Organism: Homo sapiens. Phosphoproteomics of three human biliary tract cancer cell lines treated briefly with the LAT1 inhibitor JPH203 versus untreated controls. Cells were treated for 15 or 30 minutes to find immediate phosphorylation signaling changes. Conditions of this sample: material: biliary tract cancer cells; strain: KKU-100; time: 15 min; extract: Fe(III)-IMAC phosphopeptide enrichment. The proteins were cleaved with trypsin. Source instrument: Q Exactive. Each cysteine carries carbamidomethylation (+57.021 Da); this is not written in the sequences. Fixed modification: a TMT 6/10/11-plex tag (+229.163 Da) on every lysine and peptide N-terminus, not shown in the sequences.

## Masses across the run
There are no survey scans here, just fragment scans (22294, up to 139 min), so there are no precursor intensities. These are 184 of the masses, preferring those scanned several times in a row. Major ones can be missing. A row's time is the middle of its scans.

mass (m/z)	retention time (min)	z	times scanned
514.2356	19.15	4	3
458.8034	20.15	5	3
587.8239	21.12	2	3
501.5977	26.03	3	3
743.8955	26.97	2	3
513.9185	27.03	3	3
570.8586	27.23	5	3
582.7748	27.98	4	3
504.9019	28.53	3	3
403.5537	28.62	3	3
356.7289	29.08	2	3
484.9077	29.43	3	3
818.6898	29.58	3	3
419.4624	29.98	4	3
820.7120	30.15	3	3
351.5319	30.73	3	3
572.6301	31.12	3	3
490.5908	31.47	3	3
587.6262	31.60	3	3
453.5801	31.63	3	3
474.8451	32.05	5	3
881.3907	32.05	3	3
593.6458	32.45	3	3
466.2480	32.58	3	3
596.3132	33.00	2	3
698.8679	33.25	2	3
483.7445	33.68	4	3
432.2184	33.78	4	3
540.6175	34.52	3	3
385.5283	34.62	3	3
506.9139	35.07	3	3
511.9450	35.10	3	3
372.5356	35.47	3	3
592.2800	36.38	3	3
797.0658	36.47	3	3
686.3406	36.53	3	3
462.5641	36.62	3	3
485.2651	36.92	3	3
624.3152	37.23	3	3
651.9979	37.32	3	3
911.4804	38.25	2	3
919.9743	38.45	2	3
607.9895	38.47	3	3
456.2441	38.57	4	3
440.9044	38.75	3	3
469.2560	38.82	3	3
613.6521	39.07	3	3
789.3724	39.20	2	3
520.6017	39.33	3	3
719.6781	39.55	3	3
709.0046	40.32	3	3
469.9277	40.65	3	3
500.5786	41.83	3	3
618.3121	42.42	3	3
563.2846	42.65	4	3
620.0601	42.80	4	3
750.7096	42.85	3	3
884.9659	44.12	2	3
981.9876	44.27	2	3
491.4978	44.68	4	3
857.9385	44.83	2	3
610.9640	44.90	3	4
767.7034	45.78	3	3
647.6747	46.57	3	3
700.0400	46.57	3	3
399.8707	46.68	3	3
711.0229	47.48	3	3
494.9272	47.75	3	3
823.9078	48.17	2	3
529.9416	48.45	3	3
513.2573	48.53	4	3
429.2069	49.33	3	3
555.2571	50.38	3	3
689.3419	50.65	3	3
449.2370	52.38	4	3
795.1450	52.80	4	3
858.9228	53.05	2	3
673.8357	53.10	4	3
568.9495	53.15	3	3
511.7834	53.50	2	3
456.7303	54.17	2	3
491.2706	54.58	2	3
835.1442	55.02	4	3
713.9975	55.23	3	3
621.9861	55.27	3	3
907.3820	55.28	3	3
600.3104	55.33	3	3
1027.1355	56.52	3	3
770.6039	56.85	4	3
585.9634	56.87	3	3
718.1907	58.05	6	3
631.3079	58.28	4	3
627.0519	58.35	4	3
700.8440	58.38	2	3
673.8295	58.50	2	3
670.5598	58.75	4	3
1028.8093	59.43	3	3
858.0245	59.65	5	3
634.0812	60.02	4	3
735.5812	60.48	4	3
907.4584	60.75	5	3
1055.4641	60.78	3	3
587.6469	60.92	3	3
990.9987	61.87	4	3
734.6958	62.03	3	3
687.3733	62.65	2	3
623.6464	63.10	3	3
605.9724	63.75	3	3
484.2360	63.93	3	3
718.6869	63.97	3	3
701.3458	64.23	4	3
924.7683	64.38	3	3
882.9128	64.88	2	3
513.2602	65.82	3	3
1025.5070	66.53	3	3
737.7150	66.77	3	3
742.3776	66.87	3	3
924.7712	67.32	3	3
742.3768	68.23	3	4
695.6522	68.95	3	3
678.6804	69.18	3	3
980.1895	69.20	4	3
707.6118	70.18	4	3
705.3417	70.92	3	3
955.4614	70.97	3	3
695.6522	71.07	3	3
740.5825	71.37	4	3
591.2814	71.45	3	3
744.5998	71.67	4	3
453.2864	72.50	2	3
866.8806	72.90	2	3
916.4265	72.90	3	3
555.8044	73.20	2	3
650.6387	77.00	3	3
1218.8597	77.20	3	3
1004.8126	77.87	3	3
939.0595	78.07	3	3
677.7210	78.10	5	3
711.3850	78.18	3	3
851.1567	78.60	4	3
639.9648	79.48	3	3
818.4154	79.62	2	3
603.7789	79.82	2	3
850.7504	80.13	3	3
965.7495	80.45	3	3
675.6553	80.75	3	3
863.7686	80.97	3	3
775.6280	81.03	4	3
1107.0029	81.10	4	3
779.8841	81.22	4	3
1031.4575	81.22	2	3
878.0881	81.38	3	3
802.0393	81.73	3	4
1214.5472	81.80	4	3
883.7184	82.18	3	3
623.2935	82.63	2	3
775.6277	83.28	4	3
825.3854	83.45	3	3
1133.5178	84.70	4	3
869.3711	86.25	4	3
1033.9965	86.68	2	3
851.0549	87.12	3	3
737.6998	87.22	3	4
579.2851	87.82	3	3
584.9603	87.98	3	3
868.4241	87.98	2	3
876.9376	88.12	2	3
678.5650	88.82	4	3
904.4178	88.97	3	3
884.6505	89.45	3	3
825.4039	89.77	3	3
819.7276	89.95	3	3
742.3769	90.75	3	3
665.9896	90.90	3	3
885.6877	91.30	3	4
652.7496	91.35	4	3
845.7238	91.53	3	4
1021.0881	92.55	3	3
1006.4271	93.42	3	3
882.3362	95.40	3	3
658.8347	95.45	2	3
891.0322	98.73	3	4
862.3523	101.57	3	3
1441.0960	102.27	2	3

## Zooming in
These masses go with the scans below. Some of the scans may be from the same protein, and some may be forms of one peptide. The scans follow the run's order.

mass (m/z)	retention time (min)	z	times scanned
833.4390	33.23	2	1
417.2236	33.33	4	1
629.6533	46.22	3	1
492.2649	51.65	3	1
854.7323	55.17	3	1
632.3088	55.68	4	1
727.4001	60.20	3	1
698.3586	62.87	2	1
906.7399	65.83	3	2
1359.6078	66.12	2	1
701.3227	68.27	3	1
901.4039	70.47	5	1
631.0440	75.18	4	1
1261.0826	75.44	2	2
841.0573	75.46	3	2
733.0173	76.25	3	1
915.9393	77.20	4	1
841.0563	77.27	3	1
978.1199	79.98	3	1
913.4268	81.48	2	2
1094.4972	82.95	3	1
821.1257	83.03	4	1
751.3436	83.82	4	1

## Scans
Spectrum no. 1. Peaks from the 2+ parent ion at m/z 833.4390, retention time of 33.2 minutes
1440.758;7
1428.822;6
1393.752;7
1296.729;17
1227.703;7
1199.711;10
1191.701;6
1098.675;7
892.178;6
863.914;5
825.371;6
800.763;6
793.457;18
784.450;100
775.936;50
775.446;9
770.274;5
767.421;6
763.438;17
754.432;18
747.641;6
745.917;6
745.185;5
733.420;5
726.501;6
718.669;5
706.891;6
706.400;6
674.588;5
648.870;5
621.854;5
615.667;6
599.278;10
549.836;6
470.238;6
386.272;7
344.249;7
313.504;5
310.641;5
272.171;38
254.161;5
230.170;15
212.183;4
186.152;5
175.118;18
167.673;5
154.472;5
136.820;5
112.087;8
Peak assignments:
- y1, 175.12
- y2, 272.17
- b1, 386.27
- b5^2, 549.84
- b6, 1227.70
- y2-H2O, 254.16
- y4-H3PO4, 470.24
- y5-H3PO4, 599.28
- y7-H3PO4, 825.37
- b2-NH3, 726.50
- b7-H3PO4, 1296.73
- b7-H3PO4^2, 648.87
- a6, 1199.71
- parent-H3PO4^2, 784.45
- Imm-R-NH3, 112.09
- tag ion, 230.17
Rank 1: RKPEEES(+79.97)PR, 99%
Protein: Nuclear autoantigenic sperm protein (NASP, P49321)

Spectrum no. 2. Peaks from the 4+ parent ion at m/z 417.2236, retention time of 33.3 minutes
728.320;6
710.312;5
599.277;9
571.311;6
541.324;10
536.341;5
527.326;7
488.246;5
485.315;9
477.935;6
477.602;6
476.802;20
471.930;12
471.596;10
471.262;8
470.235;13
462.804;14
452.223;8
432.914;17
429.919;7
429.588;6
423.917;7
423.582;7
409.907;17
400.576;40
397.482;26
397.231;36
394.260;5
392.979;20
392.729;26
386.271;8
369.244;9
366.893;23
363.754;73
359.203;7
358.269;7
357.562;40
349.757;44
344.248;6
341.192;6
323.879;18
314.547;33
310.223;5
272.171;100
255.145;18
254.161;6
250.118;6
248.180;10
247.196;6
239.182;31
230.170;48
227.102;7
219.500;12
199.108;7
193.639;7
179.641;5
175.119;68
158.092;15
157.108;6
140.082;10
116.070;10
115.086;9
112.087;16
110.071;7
Same neutral mass as scan 1, at another charge and at about the same time. Recurring here: that scan's b1, y1 and y2.
Peak assignments:
- y1, 175.12
- y2, 272.17
- b1, 386.27
- b1^2, 193.64
- b4^2, 485.32
- b4^3, 323.88
- b5^3, 366.89
- b6^3, 409.91
- y1-H2O, 157.11
- y1-NH3, 158.09
- y2-H2O, 254.16
- y2-NH3, 255.15
- y3-H3PO4, 341.19
- y4-H3PO4, 470.24
- y5-H3PO4, 599.28
- y6-H3PO4, 728.32
- b2-NH3^2, 363.75
- b4-NH3^2, 476.80
- b5-NH3^2, 541.32
- parent-H3PO4^4, 392.73
- internal PE-CO, 199.11
- internal PE, 227.10
- Imm-R-NH3, 112.09
- tag ion, 230.17
- parent-H3PO4^4 isotope, 392.98
Rank 1: RKPEEES(+79.97)PR, 99%
Protein: Nuclear autoantigenic sperm protein (NASP, P49321)

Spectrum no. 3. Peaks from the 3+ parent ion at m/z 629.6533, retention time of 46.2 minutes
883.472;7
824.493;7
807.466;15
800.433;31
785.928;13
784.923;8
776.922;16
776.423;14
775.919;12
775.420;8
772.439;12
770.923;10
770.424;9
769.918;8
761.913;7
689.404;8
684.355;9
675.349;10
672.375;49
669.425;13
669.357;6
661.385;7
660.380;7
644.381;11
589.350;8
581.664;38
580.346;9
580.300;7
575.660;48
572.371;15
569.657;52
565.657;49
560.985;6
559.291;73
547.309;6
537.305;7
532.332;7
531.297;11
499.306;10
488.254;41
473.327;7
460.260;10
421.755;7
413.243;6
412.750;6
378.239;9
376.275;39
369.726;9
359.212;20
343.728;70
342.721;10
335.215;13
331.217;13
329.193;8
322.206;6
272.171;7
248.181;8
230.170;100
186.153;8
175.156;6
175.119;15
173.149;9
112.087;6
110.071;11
Peak assignments:
- y1, 376.28
- y4^2, 343.73
- b1, 359.21
- b2, 488.25
- b3, 559.29
- b4, 672.38
- b5, 800.43
- y3-NH3, 572.37
- y4-NH3, 669.43
- y4-NH3^2, 335.22
- y5-H3PO4^2, 378.24
- y6-H3PO4^2, 421.76
- b6-CH4SO, 883.47
- a1, 331.22
- a2, 460.26
- a3, 531.30
- a4, 644.38
- a5, 772.44
- Imm-R-NH3, 112.09
- tag ion, 230.17
Rank 1: EEALQM(+15.99)SS(+79.97)PGRK, 90%; or EEALQM(+15.99)S(+79.97)SPGRK, 5%
The site of the modification is ambiguous.
Protein: Putative Polycomb group protein ASXL2 (ASXL2, Q76L83)

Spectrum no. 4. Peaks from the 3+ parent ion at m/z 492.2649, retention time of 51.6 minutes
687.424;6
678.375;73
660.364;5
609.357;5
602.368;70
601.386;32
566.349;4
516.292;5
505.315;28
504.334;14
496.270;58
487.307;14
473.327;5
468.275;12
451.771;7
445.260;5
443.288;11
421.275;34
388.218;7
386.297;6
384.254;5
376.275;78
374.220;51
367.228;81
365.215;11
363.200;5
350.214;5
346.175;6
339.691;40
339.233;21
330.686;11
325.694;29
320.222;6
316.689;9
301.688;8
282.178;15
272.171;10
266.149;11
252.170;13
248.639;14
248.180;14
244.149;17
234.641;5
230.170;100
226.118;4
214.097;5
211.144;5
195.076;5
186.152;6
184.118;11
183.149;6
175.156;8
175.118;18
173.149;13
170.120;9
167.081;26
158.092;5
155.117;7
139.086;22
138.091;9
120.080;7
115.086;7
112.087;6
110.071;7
Peak assignments: nothing assigned
Rank 1: unknown

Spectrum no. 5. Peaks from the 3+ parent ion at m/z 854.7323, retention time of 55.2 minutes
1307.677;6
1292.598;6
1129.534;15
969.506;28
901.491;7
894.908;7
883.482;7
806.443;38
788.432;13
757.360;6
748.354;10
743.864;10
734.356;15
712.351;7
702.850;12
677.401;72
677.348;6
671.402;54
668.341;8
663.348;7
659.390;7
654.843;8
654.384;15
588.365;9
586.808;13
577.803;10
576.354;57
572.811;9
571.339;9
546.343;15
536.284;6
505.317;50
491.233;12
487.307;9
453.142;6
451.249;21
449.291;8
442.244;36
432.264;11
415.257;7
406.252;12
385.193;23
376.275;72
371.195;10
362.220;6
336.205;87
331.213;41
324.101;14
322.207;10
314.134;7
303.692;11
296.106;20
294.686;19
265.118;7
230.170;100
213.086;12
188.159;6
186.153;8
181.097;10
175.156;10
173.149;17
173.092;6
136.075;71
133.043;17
Peak assignments:
- y1, 376.28
- y2, 505.32
- y3, 576.35
- y4, 677.40
- y5, 806.44
- y6, 969.51
- y7, 1129.53
- y8, 1292.60
- b1, 331.21
- b2, 432.26
- b3, 588.37
- b3^2, 294.69
- b4^2, 385.19
- b6^2, 491.23
- y2-H2O, 487.31
- y4-H2O, 659.39
- y5-H2O, 788.43
- b3-NH3, 571.34
- b4-H3PO4, 671.40
- b4-H3PO4^2, 336.21
- b6-H3PO4, 883.48
- b6-H3PO4^2, 442.24
- b8-H3PO4^2, 536.28
- b9-H3PO4^2, 586.81
- b10-H3PO4^2, 668.34
- b11-H3PO4^2, 748.35
- internal TA, 173.09
- internal PD, 213.09
- internal TY, 265.12
- internal YC-CO, 296.11
- internal PDT, 314.13
- internal YC, 324.10
- internal CYE, 453.14
- Imm-C(cam), 133.04
- Imm-Y, 136.08
- tag ion, 230.17
Rank 1: TTRT(+79.97)PDTSTYCYETAEK, 99%
Protein: Microtubule-associated protein 1B (MAP1B, P46821)

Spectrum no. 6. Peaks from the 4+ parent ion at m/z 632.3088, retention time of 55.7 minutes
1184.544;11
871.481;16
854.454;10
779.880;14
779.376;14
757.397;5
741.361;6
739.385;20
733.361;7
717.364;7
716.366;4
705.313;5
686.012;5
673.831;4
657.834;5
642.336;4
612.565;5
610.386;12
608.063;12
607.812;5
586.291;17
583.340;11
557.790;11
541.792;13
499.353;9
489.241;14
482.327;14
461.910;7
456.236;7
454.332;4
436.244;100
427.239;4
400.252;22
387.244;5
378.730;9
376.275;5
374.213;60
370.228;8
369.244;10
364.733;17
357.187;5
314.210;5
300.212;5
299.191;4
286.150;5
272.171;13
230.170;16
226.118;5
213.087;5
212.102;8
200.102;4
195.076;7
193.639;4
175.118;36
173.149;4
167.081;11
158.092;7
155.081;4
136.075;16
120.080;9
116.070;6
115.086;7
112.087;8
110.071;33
Peak assignments:
- y1, 175.12
- y3, 374.21
- y4, 489.24
- y5, 586.29
- y6, 733.36
- y9^2, 557.79
- b1^2, 193.64
- b2, 499.35
- b3^2, 314.21
- b4^2, 378.73
- b5, 871.48
- b5^2, 436.24
- b7^2, 541.79
- y1-NH3, 158.09
- y2-NH3, 286.15
- y3-NH3, 357.19
- y11-H3PO4^2, 673.83
- y13-H3PO4^2, 779.38
- b2-NH3, 482.33
- b3-NH3, 610.39
- b5-NH3, 854.45
- b5-H2O^2, 427.24
- b9-H3PO4^2, 657.83
- parent-H3PO4^4, 607.81
- internal AQ, 200.10
- internal PN, 212.10
- internal DP, 213.09
- internal PQ, 226.12
- internal PQRFPN(+0.98), 741.36
- Imm-R-NH3, 112.09
- Imm-F, 120.08
- Imm-Y, 136.08
- tag ion, 230.17
- parent-H3PO4^4 isotope, 608.06
- y13-H3PO4^2 isotope, 779.88
Rank 1: RLQEDPNYS(+79.97)PQRFPN(+0.98)AQR, 90%
Protein: Large proline-rich protein BAG6 (BAG6, P46379)

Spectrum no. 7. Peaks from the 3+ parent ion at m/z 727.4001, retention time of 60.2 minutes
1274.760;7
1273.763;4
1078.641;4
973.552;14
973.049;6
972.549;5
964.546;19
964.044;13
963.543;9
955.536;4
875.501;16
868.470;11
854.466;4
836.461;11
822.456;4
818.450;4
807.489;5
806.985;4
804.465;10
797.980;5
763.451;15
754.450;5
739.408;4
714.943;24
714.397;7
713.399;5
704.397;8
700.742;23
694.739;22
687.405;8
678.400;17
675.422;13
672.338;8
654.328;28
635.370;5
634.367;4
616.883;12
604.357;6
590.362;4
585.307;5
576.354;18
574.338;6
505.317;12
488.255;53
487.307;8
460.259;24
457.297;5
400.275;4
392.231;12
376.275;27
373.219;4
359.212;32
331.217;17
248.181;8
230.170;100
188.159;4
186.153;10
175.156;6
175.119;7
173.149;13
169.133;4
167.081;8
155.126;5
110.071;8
Peak assignments:
- y1, 376.28
- y2, 505.32
- y3, 576.35
- y4, 675.42
- y5, 804.47
- y6, 875.50
- y7^2, 616.88
- y9^2, 714.94
- b1, 359.21
- b2, 488.26
- b3, 585.31
- y2-H2O, 487.31
- y11-H3PO4^2, 797.98
- b4-H3PO4, 654.33
- b7-H3PO4^2, 604.36
- b9-H3PO4^2, 704.40
- a1, 331.22
- a2, 460.26
- parent-H3PO4^3, 694.74
- tag ion, 230.17
Rank 1: EEPS(+79.97)PVKAEVAEK, 99%
Protein: Microtubule-associated protein 1B (MAP1B, P46821)

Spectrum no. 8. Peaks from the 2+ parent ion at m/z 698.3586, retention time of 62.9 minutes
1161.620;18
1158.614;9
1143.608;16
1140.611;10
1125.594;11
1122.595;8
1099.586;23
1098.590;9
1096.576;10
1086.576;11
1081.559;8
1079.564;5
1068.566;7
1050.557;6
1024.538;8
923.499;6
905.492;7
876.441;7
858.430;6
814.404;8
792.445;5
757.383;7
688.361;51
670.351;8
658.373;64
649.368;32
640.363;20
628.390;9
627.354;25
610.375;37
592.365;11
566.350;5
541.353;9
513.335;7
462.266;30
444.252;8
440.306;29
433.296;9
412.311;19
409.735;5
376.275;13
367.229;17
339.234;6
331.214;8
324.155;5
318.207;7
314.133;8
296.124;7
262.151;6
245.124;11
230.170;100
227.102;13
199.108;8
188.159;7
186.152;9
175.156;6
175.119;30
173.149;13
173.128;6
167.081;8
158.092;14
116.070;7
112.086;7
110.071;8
Peak assignments:
- y1, 175.12
- y2, 262.15
- y4, 462.27
- y6, 688.36
- b2, 440.31
- b3, 541.35
- y1-NH3, 158.09
- y2-NH3, 245.12
- y4-H2O, 444.25
- y6-H2O, 670.35
- y7-H3PO4, 757.38
- y8-H3PO4, 858.43
- b4-H3PO4, 610.38
- b7-H3PO4, 923.50
- a2, 412.31
- parent-H3PO4^2, 649.37
- internal PES-H2O, 296.12
- internal PES, 314.13
- Imm-R-NH3, 112.09
- tag ion, 230.17
Rank 1: PLTS(+79.97)PESLSR, 98%
Protein: Large proline-rich protein BAG6 (BAG6, P46379)

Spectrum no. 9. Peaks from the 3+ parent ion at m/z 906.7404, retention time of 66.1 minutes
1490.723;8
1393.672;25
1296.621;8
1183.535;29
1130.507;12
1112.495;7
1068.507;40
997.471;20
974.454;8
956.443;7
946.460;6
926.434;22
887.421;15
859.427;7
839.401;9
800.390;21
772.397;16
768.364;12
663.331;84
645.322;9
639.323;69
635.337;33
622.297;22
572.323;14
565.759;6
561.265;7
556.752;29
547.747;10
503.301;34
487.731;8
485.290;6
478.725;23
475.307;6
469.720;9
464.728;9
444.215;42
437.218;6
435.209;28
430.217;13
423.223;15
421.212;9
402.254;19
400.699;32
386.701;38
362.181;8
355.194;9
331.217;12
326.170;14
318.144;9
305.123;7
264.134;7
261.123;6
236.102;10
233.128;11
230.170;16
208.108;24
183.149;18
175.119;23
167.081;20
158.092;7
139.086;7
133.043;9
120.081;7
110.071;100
Peak assignments:
- y1, 175.12
- y5, 639.32
- y6, 768.36
- y7, 839.40
- y8, 926.43
- y9, 997.47
- y10, 1068.51
- y11, 1183.54
- y12, 1296.62
- y13, 1393.67
- y14, 1490.72
- b1, 331.22
- b2, 402.25
- b3, 503.30
- b4, 663.33
- b5, 800.39
- b5^2, 400.70
- b6, 887.42
- b6^2, 444.22
- b7, 974.45
- b7^2, 487.73
- y1-NH3, 158.09
- y3-NH3, 362.18
- y5-NH3, 622.30
- b3-H2O, 485.29
- b4-H2O, 645.32
- b6-H2O^2, 435.21
- b7-H2O, 956.44
- b7-H2O^2, 478.73
- b9-H3PO4, 1130.51
- b9-H3PO4^2, 565.76
- a3, 475.31
- a4, 635.34
- a5, 772.40
- a6, 859.43
- a7, 946.46
- internal PY-CO, 233.13
- internal PY, 261.12
- internal PYG, 318.14
- internal PID, 326.17
- internal PPID, 423.22
- Imm-H, 110.07
- Imm-F, 120.08
- Imm-C(cam), 133.04
- tag ion, 230.17
Rank 1: TATCHSSSS(+79.97)PPIDAASAEPYGFR, 85%; or TATCHSSS(+79.97)SPPIDAASAEPYGFR, 15%
The site of the modification is ambiguous.
Protein: Microtubule-associated protein 1B (MAP1B, P46821)

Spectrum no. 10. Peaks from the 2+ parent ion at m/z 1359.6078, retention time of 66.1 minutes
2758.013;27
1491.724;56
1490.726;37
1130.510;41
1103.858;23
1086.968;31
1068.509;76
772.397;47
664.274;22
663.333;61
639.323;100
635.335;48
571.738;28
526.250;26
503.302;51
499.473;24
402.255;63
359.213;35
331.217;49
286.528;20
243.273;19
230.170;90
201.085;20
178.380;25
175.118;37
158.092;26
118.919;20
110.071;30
Same neutral mass as scan 9, at another charge and at about the same time. Shared peaks include scan 9's b1, b2, b3, b4, y1, y5, y10 and y14.
Peak assignments:
- y1, 175.12
- y5, 639.32
- y10, 1068.51
- y14, 1490.73
- b1, 331.22
- b2, 402.26
- b3, 503.30
- b4, 663.33
- y1-NH3, 158.09
- b9-H3PO4, 1130.51
- a4, 635.34
- internal AE, 201.09
- Imm-H, 110.07
- tag ion, 230.17
- y14 isotope, 1491.72
Rank 1: TATCHSSSS(+79.97)PPIDAASAEPYGFR, 75%; or TATCHS(+79.97)SSSPPIDAASAEPYGFR, 5%; or TATCHSS(+79.97)SSPPIDAASAEPYGFR, 5%
The site of the modification is ambiguous.
Protein: Microtubule-associated protein 1B (MAP1B, P46821)

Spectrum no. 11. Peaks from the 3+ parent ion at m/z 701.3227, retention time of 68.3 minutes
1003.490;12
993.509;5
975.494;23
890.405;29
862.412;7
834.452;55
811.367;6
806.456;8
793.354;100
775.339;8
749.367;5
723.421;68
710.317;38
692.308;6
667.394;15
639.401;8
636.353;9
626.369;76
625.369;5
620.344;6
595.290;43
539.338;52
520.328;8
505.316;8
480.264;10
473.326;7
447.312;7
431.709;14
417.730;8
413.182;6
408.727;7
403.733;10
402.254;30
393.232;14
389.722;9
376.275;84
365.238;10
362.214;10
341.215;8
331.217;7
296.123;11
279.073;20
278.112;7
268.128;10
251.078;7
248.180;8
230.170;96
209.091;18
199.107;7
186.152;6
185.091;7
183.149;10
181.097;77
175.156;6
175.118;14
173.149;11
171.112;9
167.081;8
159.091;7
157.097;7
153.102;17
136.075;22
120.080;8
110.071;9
Peak assignments:
- y1, 376.28
- y2, 539.34
- y3, 626.37
- y4, 723.42
- y4^2, 362.21
- b1, 393.23
- b2, 480.26
- b3, 595.29
- b4, 710.32
- y5-H3PO4, 806.46
- y5-H3PO4^2, 403.73
- b4-H2O, 692.31
- b5-H3PO4, 793.35
- b6-H3PO4, 890.41
- b7-H3PO4, 1003.49
- a1, 365.24
- internal PS-CO, 157.10
- internal PS-H2O, 167.08
- internal PS, 185.09
- internal T(+79.97)P-CO, 251.08
- internal T(+79.97)P, 279.07
- Imm-Y, 136.08
- tag ion, 230.17
Rank 1: YSDDT(+79.97)PLPT(+79.97)PSYK, 99%
Protein: Pre-mRNA-splicing factor ATP-dependent RNA helicase PRP16 (DHX38, Q92620)

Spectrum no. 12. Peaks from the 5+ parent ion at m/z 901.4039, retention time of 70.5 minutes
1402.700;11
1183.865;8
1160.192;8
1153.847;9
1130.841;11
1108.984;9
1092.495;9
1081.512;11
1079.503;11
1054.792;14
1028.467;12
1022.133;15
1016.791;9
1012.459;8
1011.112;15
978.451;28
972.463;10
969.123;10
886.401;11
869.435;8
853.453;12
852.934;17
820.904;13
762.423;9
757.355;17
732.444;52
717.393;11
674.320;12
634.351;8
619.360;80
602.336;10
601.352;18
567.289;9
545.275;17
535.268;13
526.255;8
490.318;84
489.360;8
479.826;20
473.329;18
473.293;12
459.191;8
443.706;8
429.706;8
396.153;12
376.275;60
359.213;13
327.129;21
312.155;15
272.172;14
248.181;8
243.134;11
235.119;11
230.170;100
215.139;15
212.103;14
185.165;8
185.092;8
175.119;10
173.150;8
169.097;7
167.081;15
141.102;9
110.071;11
Peak assignments:
- y1, 376.28
- y2, 490.32
- y3, 619.36
- y4, 732.44
- b1, 359.21
- b3, 545.28
- b4, 674.32
- y2-NH3, 473.29
- y3-H2O, 601.35
- y3-NH3, 602.34
- b5-H3PO4, 757.36
- b6-H3PO4, 886.40
- internal PND, 327.13
- internal KTEE, 717.39
- tag ion, 230.17
Rank 1: EGEET(+79.97)EGS(+79.97)EEDDKENDKTEEMPNDSVLENK, 45%; or EGEET(+79.97)EGSEEDDKENDKTEEMPNDS(+79.97)VLENK, 20%; or EGEET(+79.97)EGSEEDDKENDKT(+79.97)EEMPNDSVLENK, 15%
The site of the modification is ambiguous.
Protein: Nuclear autoantigenic sperm protein (NASP, P49321), if the peptide is right

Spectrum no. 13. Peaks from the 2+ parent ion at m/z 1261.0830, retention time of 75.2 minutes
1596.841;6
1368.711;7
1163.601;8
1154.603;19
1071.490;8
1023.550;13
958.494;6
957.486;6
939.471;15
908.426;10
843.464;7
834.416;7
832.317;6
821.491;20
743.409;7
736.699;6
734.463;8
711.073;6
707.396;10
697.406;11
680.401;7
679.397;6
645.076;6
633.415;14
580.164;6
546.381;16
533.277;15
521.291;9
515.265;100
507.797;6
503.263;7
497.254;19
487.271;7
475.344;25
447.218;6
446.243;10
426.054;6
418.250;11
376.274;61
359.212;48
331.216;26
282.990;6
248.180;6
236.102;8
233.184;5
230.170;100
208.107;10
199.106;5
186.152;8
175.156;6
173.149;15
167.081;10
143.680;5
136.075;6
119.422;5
Peak assignments:
- y1, 376.27
- y2, 475.34
- y3, 546.38
- y4, 633.42
- y5, 734.46
- y6, 821.49
- y8, 1023.55
- y11, 1368.71
- b1, 359.21
- b2, 446.24
- b3, 533.28
- b5, 743.41
- b3-H2O, 515.27
- a1, 331.22
- a2, 418.25
- internal PT, 199.11
- Imm-Y, 136.08
- tag ion, 230.17
Rank 1: ESSPLY(+79.97)S(+79.97)PTFSDSTSAVK, 95%
Protein: Microtubule-associated protein 1B (MAP1B, P46821)

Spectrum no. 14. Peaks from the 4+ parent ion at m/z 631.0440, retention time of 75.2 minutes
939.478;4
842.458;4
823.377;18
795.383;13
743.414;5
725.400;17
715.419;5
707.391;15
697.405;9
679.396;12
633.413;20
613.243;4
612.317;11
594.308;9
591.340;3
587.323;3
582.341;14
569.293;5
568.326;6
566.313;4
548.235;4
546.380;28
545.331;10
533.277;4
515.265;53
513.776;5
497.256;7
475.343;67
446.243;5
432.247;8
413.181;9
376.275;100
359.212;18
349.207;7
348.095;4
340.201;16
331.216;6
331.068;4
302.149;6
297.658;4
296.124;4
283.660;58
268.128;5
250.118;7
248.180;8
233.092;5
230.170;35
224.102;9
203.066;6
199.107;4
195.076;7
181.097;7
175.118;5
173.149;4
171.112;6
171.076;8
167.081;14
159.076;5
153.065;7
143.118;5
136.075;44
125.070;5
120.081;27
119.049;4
Same neutral mass as scan 13, at another charge and at about the same time. A modification may sit on another residue here, which would move the fragments between the two sites. Shared peaks include scan 13's b1, b2, y1, y2, y3 and y4.
Peak assignments:
- y1, 376.28
- y2, 475.34
- y3, 546.38
- y4, 633.41
- b1, 359.21
- b2, 446.24
- b3, 613.24
- b5, 823.38
- b3-H3PO4, 515.27
- b4-H3PO4, 612.32
- b5-H3PO4, 725.40
- a1, 331.22
- a5, 795.38
- internal AV-CO, 143.12
- internal SA, 159.08
- internal AV, 171.11
- internal PT-H2O, 181.10
- internal PT, 199.11
- internal SD, 203.07
- internal YS(+79.97), 331.07
- internal PTFSD, 548.24
- Imm-F, 120.08
- Imm-Y, 136.08
- tag ion, 230.17
Rank 1: ESS(+79.97)PLYS(+79.97)PTFSDSTSAVK, 60%; or ESS(+79.97)PLYSPTFS(+79.97)DSTSAVK, 5%; or ESS(+79.97)PLYSPT(+79.97)FSDSTSAVK, 5%
The site of the modification is ambiguous.
Protein: Microtubule-associated protein 1B (MAP1B, P46821), if the peptide is right

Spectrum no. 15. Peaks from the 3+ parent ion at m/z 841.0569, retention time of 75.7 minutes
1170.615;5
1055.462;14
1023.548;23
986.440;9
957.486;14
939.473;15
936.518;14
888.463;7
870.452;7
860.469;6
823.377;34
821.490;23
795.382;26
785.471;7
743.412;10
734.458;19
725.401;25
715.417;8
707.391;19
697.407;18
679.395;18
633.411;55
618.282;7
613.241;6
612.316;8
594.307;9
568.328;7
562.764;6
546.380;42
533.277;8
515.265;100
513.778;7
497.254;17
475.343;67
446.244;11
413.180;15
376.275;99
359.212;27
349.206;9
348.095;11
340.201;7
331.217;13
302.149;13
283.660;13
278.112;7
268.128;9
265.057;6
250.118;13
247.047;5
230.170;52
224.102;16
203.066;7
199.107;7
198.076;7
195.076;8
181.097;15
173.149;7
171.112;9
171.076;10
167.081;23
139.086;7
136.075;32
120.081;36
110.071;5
Same neutral mass as scan 13, at another charge. A modification may sit on another residue here, which would move the fragments between the two sites. Shared peaks include that scan's b2, y1, y2, y3, y4, y5, y6 and y8.
Peak assignments:
- y1, 376.28
- y2, 475.34
- y3, 546.38
- y4, 633.41
- y5, 734.46
- y6, 821.49
- y7, 936.52
- y8, 1023.55
- y9, 1170.62
- b1, 359.21
- b2, 446.24
- b3, 613.24
- b5, 823.38
- b6, 986.44
- b3-H3PO4, 515.27
- b4-H3PO4, 612.32
- b5-H3PO4, 725.40
- b6-H3PO4, 888.46
- b7-H3PO4, 1055.46
- a1, 331.22
- a5, 795.38
- internal AV, 171.11
- internal PT-H2O, 181.10
- internal PT, 199.11
- internal SD, 203.07
- internal S(+79.97)P-H2O, 247.05
- internal S(+79.97)P, 265.06
- Imm-F, 120.08
- Imm-Y, 136.08
- tag ion, 230.17
Rank 1: ESS(+79.97)PLYS(+79.97)PTFSDSTSAVK, 95%
Protein: Microtubule-associated protein 1B (MAP1B, P46821)

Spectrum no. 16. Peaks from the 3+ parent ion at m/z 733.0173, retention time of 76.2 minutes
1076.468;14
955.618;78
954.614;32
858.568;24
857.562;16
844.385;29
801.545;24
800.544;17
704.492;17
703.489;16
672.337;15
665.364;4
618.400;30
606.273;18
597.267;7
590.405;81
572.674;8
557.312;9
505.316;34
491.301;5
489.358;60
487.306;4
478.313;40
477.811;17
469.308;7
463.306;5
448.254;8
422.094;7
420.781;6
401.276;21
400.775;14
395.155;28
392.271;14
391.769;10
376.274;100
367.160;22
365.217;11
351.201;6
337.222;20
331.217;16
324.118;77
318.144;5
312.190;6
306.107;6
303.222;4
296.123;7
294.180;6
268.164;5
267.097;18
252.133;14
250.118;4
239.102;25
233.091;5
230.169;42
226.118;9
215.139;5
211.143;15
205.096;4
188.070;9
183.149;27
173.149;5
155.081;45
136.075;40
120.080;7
Peak assignments:
- y1, 376.27
- y2, 505.32
- y3, 618.40
- b1, 331.22
- b3, 557.31
- b4, 672.34
- b6, 844.39
- y2-H2O, 487.31
- b8-H2O, 1076.47
- a1, 303.22
- Imm-Y, 136.08
- tag ion, 230.17
Rank 1: TPEDGDYSY(+79.97)EIIEK, 45%; or TPEDGDYS(+79.97)YEIIEK, 40%; or TPEDGDY(+79.97)SYEIIEK, 10%
The site of the modification is ambiguous.
Protein: Microtubule-associated protein 1B (MAP1B, P46821)

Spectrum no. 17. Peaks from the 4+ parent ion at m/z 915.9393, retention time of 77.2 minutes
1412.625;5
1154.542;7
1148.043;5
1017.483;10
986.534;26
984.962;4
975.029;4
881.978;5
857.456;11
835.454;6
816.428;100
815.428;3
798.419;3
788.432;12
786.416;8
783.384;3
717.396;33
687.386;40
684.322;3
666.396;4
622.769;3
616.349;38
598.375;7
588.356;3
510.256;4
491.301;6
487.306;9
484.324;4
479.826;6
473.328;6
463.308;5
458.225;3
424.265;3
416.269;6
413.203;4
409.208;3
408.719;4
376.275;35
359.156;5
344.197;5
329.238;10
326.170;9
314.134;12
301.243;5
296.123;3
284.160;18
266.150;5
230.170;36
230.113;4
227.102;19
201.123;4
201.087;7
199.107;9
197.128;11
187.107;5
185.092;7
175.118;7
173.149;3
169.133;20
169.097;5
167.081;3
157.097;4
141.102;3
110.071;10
Peak assignments:
- y1, 376.28
- y2, 491.30
- y4, 717.40
- b1, 329.24
- b2, 416.27
- b3, 487.31
- b4, 616.35
- b5, 687.39
- b6, 816.43
- b8, 986.53
- y5-H3PO4, 786.42
- y6-H3PO4, 857.46
- y7-H3PO4, 1017.48
- y8-H3PO4, 1154.54
- y10-H3PO4, 1412.63
- y15-H3PO4^2, 984.96
- b6-H2O, 798.42
- a1, 301.24
- a4, 588.36
- a6, 788.43
- internal AP-CO, 141.10
- internal SP-CO, 157.10
- internal SP-H2O, 167.08
- internal AP, 169.10
- internal PV-CO, 169.13
- internal SP, 185.09
- internal VS, 187.11
- internal PV, 197.13
- internal PE-CO, 199.11
- internal AE, 201.09
- internal VT, 201.12
- internal PE, 227.10
- internal TQ, 230.11
- internal PVS-H2O, 266.15
- internal PVS, 284.16
- internal SPE-H2O, 296.12
- internal SPE, 314.13
- internal PEV, 326.17
- internal TQE, 359.16
- internal VSPE, 413.20
- internal EVTQ, 458.23
- internal PVSPE, 510.26
- internal PEVTQE, 684.32
- Imm-H, 110.07
- tag ion, 230.17
Rank 1: VSAEAEVAPVSPEVTQEVVEEHCAS(+79.97)PEDK, 99%
Protein: Microtubule-associated protein 1B (MAP1B, P46821)

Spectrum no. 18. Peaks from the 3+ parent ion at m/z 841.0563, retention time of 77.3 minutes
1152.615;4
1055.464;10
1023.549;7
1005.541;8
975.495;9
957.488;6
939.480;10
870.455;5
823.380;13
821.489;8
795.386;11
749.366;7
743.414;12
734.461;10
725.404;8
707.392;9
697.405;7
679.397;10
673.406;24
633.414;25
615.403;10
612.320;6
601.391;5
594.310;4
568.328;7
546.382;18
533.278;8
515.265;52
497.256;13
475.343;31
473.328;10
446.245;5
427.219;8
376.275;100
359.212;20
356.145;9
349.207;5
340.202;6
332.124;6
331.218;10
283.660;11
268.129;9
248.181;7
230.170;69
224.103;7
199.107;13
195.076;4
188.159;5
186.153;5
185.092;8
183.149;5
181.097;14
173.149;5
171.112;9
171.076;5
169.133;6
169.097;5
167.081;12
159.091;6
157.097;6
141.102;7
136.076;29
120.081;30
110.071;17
Peak assignments:
- y1, 376.28
- y2, 475.34
- y3, 546.38
- y4, 633.41
- y5, 734.46
- y6, 821.49
- b1, 359.21
- b2, 446.25
- b3, 533.28
- b5, 743.41
- y4-H2O, 615.40
- y8-H3PO4, 1005.54
- y9-H3PO4, 1152.62
- b3-H2O, 515.27
- b4-H2O, 612.32
- b5-H2O, 725.40
- b7-H3PO4, 975.50
- b7-H2O, 1055.46
- a1, 331.22
- internal SP-CO, 157.10
- internal SP-H2O, 167.08
- internal AV, 171.11
- internal PT-H2O, 181.10
- internal SP, 185.09
- internal PT, 199.11
- Imm-F, 120.08
- Imm-Y, 136.08
- tag ion, 230.17
Rank 1: ESSPLYS(+79.97)PTFS(+79.97)DSTSAVK, 25%; or ESSPLYS(+79.97)PT(+79.97)FSDSTSAVK, 20%; or ESSPLY(+79.97)S(+79.97)PTFSDSTSAVK, 15%; or ESS(+79.97)PLYS(+79.97)PTFSDSTSAVK, 15%
The site of the modification is ambiguous.
Protein: Microtubule-associated protein 1B (MAP1B, P46821), if the peptide is right

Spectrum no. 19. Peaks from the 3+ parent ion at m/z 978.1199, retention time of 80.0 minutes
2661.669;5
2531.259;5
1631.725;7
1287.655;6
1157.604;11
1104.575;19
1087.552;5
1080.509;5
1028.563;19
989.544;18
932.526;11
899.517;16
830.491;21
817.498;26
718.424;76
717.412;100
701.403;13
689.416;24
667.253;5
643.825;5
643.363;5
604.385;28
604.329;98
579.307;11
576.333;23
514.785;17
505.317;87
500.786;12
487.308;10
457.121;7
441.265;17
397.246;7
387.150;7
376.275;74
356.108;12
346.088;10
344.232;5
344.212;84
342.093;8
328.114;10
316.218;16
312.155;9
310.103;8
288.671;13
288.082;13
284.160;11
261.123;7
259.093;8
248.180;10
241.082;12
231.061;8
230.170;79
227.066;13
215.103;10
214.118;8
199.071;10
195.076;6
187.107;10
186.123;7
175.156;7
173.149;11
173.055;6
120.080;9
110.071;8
Peak assignments:
- y1, 376.28
- y2, 505.32
- y3, 604.39
- y4, 718.42
- y5, 817.50
- y6, 932.53
- y7, 989.54
- y8, 1104.58
- b1, 344.21
- b2, 441.27
- b3, 604.33
- b4, 717.41
- b5, 830.49
- y2-H2O, 487.31
- y4-NH3, 701.40
- y8-NH3, 1087.55
- b6-H3PO4, 899.52
- b7-H3PO4, 1028.56
- b8-H3PO4, 1157.60
- b12-H3PO4, 1631.73
- a1, 316.22
- a3, 576.33
- a4, 689.42
- internal DG, 173.06
- internal VN-CO, 186.12
- internal DV-CO, 187.11
- internal VN, 214.12
- internal DV, 215.10
- internal DD, 231.06
- internal EE-H2O, 241.08
- internal EE, 259.09
- internal PY, 261.12
- internal DGD, 288.08
- internal DDD, 346.09
- internal DVDG, 387.15
- tag ion, 230.17
Rank 1: NPYLLS(+79.97)EEEDDDVDGDVNVEK, 99%
Protein: Ribosome quality control complex subunit NEMF (NEMF, O60524)

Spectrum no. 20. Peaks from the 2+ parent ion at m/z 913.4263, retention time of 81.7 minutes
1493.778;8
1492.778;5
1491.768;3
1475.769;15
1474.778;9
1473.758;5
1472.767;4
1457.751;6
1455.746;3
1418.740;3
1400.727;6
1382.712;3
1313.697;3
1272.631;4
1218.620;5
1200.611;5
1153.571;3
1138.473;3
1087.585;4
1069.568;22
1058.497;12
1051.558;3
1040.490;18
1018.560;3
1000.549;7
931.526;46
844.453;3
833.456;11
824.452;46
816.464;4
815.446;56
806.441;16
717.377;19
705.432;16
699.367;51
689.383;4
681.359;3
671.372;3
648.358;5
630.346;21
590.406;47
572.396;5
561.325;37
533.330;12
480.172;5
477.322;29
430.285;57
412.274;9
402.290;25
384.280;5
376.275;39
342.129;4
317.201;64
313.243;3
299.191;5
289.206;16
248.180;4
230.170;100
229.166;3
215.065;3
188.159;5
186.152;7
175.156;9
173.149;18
Peak assignments:
- y1, 376.28
- y2, 477.32
- y3, 590.41
- y4, 705.43
- y6, 931.53
- b1, 317.20
- b2, 430.29
- b3, 561.33
- y3-H2O, 572.40
- y5-H2O, 816.46
- y7-H3PO4, 1000.55
- b2-H2O, 412.27
- b4-H3PO4, 630.35
- b8-H3PO4, 1138.47
- a1, 289.21
- a2, 402.29
- a3, 533.33
- internal PED, 342.13
- tag ion, 230.17
Rank 1: SLMS(+79.97)S(+79.97)PEDLTK, 99%
Protein: Microtubule-associated protein 1B (MAP1B, P46821)

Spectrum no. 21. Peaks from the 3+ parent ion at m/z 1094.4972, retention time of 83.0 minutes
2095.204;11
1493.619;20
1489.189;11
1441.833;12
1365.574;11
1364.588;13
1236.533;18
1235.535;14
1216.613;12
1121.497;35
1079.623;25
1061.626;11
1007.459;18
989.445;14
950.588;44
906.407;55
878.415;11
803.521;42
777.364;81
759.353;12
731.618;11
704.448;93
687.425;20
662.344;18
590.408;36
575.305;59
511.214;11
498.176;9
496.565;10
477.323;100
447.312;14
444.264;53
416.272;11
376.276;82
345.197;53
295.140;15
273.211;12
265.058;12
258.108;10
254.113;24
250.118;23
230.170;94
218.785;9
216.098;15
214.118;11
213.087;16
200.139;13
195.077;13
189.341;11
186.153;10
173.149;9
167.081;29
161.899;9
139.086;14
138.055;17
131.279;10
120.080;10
Peak assignments:
- y1, 376.28
- y2, 477.32
- y3, 590.41
- y4, 704.45
- y5, 803.52
- y6, 950.59
- y7, 1079.62
- b1, 345.20
- b2, 444.26
- b3, 575.31
- b4, 662.34
- b5, 777.36
- b6, 906.41
- b7, 1007.46
- b8, 1121.50
- b9, 1235.54
- b10, 1364.59
- b11, 1493.62
- y4-NH3, 687.43
- y7-H2O, 1061.63
- b5-H2O, 759.35
- b7-H2O, 989.45
- a2, 416.27
- a6, 878.42
- internal VN, 214.12
- internal TN, 216.10
- internal QE, 258.11
- internal S(+79.97)P, 265.06
- Imm-F, 120.08
- tag ion, 230.17
- b9 isotope, 1236.53
Rank 1: DVMSDETNNEETES(+79.97)PSQEFVNITK, 75%; or DVMSDETNNEETESPS(+79.97)QEFVNITK, 15%
The site of the modification is ambiguous.
Protein: Microtubule-associated protein 1B (MAP1B, P46821)

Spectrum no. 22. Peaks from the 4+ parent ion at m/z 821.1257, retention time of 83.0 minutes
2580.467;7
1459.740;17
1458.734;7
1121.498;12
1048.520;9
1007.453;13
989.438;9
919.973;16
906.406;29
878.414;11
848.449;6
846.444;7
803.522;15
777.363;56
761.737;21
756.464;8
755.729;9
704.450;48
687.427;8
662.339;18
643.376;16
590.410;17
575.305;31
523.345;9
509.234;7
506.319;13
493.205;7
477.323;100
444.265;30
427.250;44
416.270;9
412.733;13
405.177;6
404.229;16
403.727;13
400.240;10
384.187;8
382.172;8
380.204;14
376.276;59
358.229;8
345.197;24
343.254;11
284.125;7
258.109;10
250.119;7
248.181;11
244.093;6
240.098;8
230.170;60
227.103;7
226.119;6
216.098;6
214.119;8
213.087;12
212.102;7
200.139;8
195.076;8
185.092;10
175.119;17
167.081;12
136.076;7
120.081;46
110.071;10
Peak assignments:
- y1, 376.28
- y2, 477.32
- y3, 590.41
- y4, 704.45
- y5, 803.52
- b1, 345.20
- b2, 444.27
- b3, 575.31
- b4, 662.34
- b5, 777.36
- b6, 906.41
- b7, 1007.45
- b8, 1121.50
- y4-NH3, 687.43
- b7-H2O, 989.44
- a2, 416.27
- a6, 878.41
- internal PS-H2O, 167.08
- internal PS, 185.09
- internal VN, 214.12
- internal TN, 216.10
- internal QE-H2O, 240.10
- internal NE, 244.09
- internal QE, 258.11
- internal QEF, 405.18
- Imm-F, 120.08
- tag ion, 230.17
Rank 1: DVMSDETNNEETES(+79.97)PSQEFVNITK, 70%; or DVMSDETNNEETESPS(+79.97)QEFVNITK, 15%; or DVMSDETNNEET(+79.97)ESPSQEFVNITK, 15%
The site of the modification is ambiguous.
Protein: Microtubule-associated protein 1B (MAP1B, P46821)

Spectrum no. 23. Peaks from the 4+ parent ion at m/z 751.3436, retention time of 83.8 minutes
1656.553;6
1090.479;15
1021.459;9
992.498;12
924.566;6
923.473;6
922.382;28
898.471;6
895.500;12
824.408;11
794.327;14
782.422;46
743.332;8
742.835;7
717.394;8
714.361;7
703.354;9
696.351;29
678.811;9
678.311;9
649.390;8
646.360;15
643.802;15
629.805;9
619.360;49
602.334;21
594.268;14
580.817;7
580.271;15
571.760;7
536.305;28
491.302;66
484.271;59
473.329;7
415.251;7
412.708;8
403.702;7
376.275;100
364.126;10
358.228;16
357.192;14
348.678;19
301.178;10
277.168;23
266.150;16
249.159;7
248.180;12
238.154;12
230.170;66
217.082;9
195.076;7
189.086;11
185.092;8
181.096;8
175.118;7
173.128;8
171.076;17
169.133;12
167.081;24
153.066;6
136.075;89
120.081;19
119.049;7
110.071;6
Peak assignments:
- y1, 376.28
- y2, 491.30
- y3, 619.36
- y4, 782.42
- y5, 895.50
- b1, 358.23
- b2, 415.25
- b5, 794.33
- b6, 922.38
- b7, 1021.46
- y3-NH3, 602.33
- y3-H2O^2, 301.18
- b3-H3PO4, 484.27
- b5-H3PO4, 696.35
- b6-H3PO4, 824.41
- b7-H3PO4, 923.47
- b8-H3PO4, 1090.48
- internal TS-H2O, 171.08
- internal TS, 189.09
- internal SE, 217.08
- internal VS(+79.97)P, 364.13
- Imm-Y, 136.08
- tag ion, 230.17
Rank 1: QGS(+79.97)PDQVS(+79.97)PVSEMTSTSLYQDK, 99%
Protein: Microtubule-associated protein 1B (MAP1B, P46821)

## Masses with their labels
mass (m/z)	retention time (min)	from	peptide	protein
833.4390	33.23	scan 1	RKPEEES(+79.97)PR	NASP
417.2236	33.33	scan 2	RKPEEES(+79.97)PR	NASP
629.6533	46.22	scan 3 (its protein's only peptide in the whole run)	EEALQM(+15.99)SS(+79.97)PGRK (site uncertain)	ASXL2 (rests on one peptide)
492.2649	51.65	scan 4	unassigned	-
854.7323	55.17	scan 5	TTRT(+79.97)PDTSTYCYETAEK	MAP1B
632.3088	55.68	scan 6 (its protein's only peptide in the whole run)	RLQEDPNYS(+79.97)PQRFPN(+0.98)AQR	BAG6 (rests on one peptide)
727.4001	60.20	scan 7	EEPS(+79.97)PVKAEVAEK	MAP1B
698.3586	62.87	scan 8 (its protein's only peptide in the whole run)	PLTS(+79.97)PESLSR	BAG6 (rests on one peptide)
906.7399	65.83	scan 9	TATCHSSSS(+79.97)PPIDAASAEPYGFR (site uncertain)	MAP1B
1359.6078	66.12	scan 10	TATCHSSSS(+79.97)PPIDAASAEPYGFR (site uncertain)	MAP1B
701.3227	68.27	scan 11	YSDDT(+79.97)PLPT(+79.97)PSYK	DHX38
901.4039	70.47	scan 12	EGEET(+79.97)EGS(+79.97)EEDDKENDKTEEMPNDSVLENK (only a guess)	NASP, if the peptide is right
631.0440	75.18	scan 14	ESS(+79.97)PLYS(+79.97)PTFSDSTSAVK (uncertain)	MAP1B, if the peptide is right
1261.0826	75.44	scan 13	ESSPLY(+79.97)S(+79.97)PTFSDSTSAVK	MAP1B
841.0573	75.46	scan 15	ESS(+79.97)PLYS(+79.97)PTFSDSTSAVK	MAP1B
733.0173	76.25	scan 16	TPEDGDYSY(+79.97)EIIEK (site uncertain)	MAP1B
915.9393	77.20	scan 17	VSAEAEVAPVSPEVTQEVVEEHCAS(+79.97)PEDK	MAP1B
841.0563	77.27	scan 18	ESSPLYS(+79.97)PTFS(+79.97)DSTSAVK (only a guess)	MAP1B, if the peptide is right
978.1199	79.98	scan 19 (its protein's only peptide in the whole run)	NPYLLS(+79.97)EEEDDDVDGDVNVEK	NEMF (rests on one peptide)
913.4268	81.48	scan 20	SLMS(+79.97)S(+79.97)PEDLTK	MAP1B
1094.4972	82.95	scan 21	DVMSDETNNEETES(+79.97)PSQEFVNITK (site uncertain)	MAP1B
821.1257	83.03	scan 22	DVMSDETNNEETES(+79.97)PSQEFVNITK (site uncertain)	MAP1B
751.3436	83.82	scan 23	QGS(+79.97)PDQVS(+79.97)PVSEMTSTSLYQDK	MAP1B

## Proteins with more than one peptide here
- Scans 5, 7, 9, 10, 13, 15, 16, 17, 20, 21, 22 and 23: 9 peptides of Microtubule-associated protein 1B (MAP1B, P46821). These scans cover residues 611-623, 828-838, 1141-1164, 1288-1316, 1436-1457, 1791-1808, 1811-1833, 1932-1945 and 2031-2047 of its 2468 residues. Scans 14 and 18 may belong here too.
- Scans 6 and 8: 2 peptides of Large proline-rich protein BAG6 (BAG6, P46379). These scans cover residues 1078-1087 and 1109-1126 of its 1132 residues.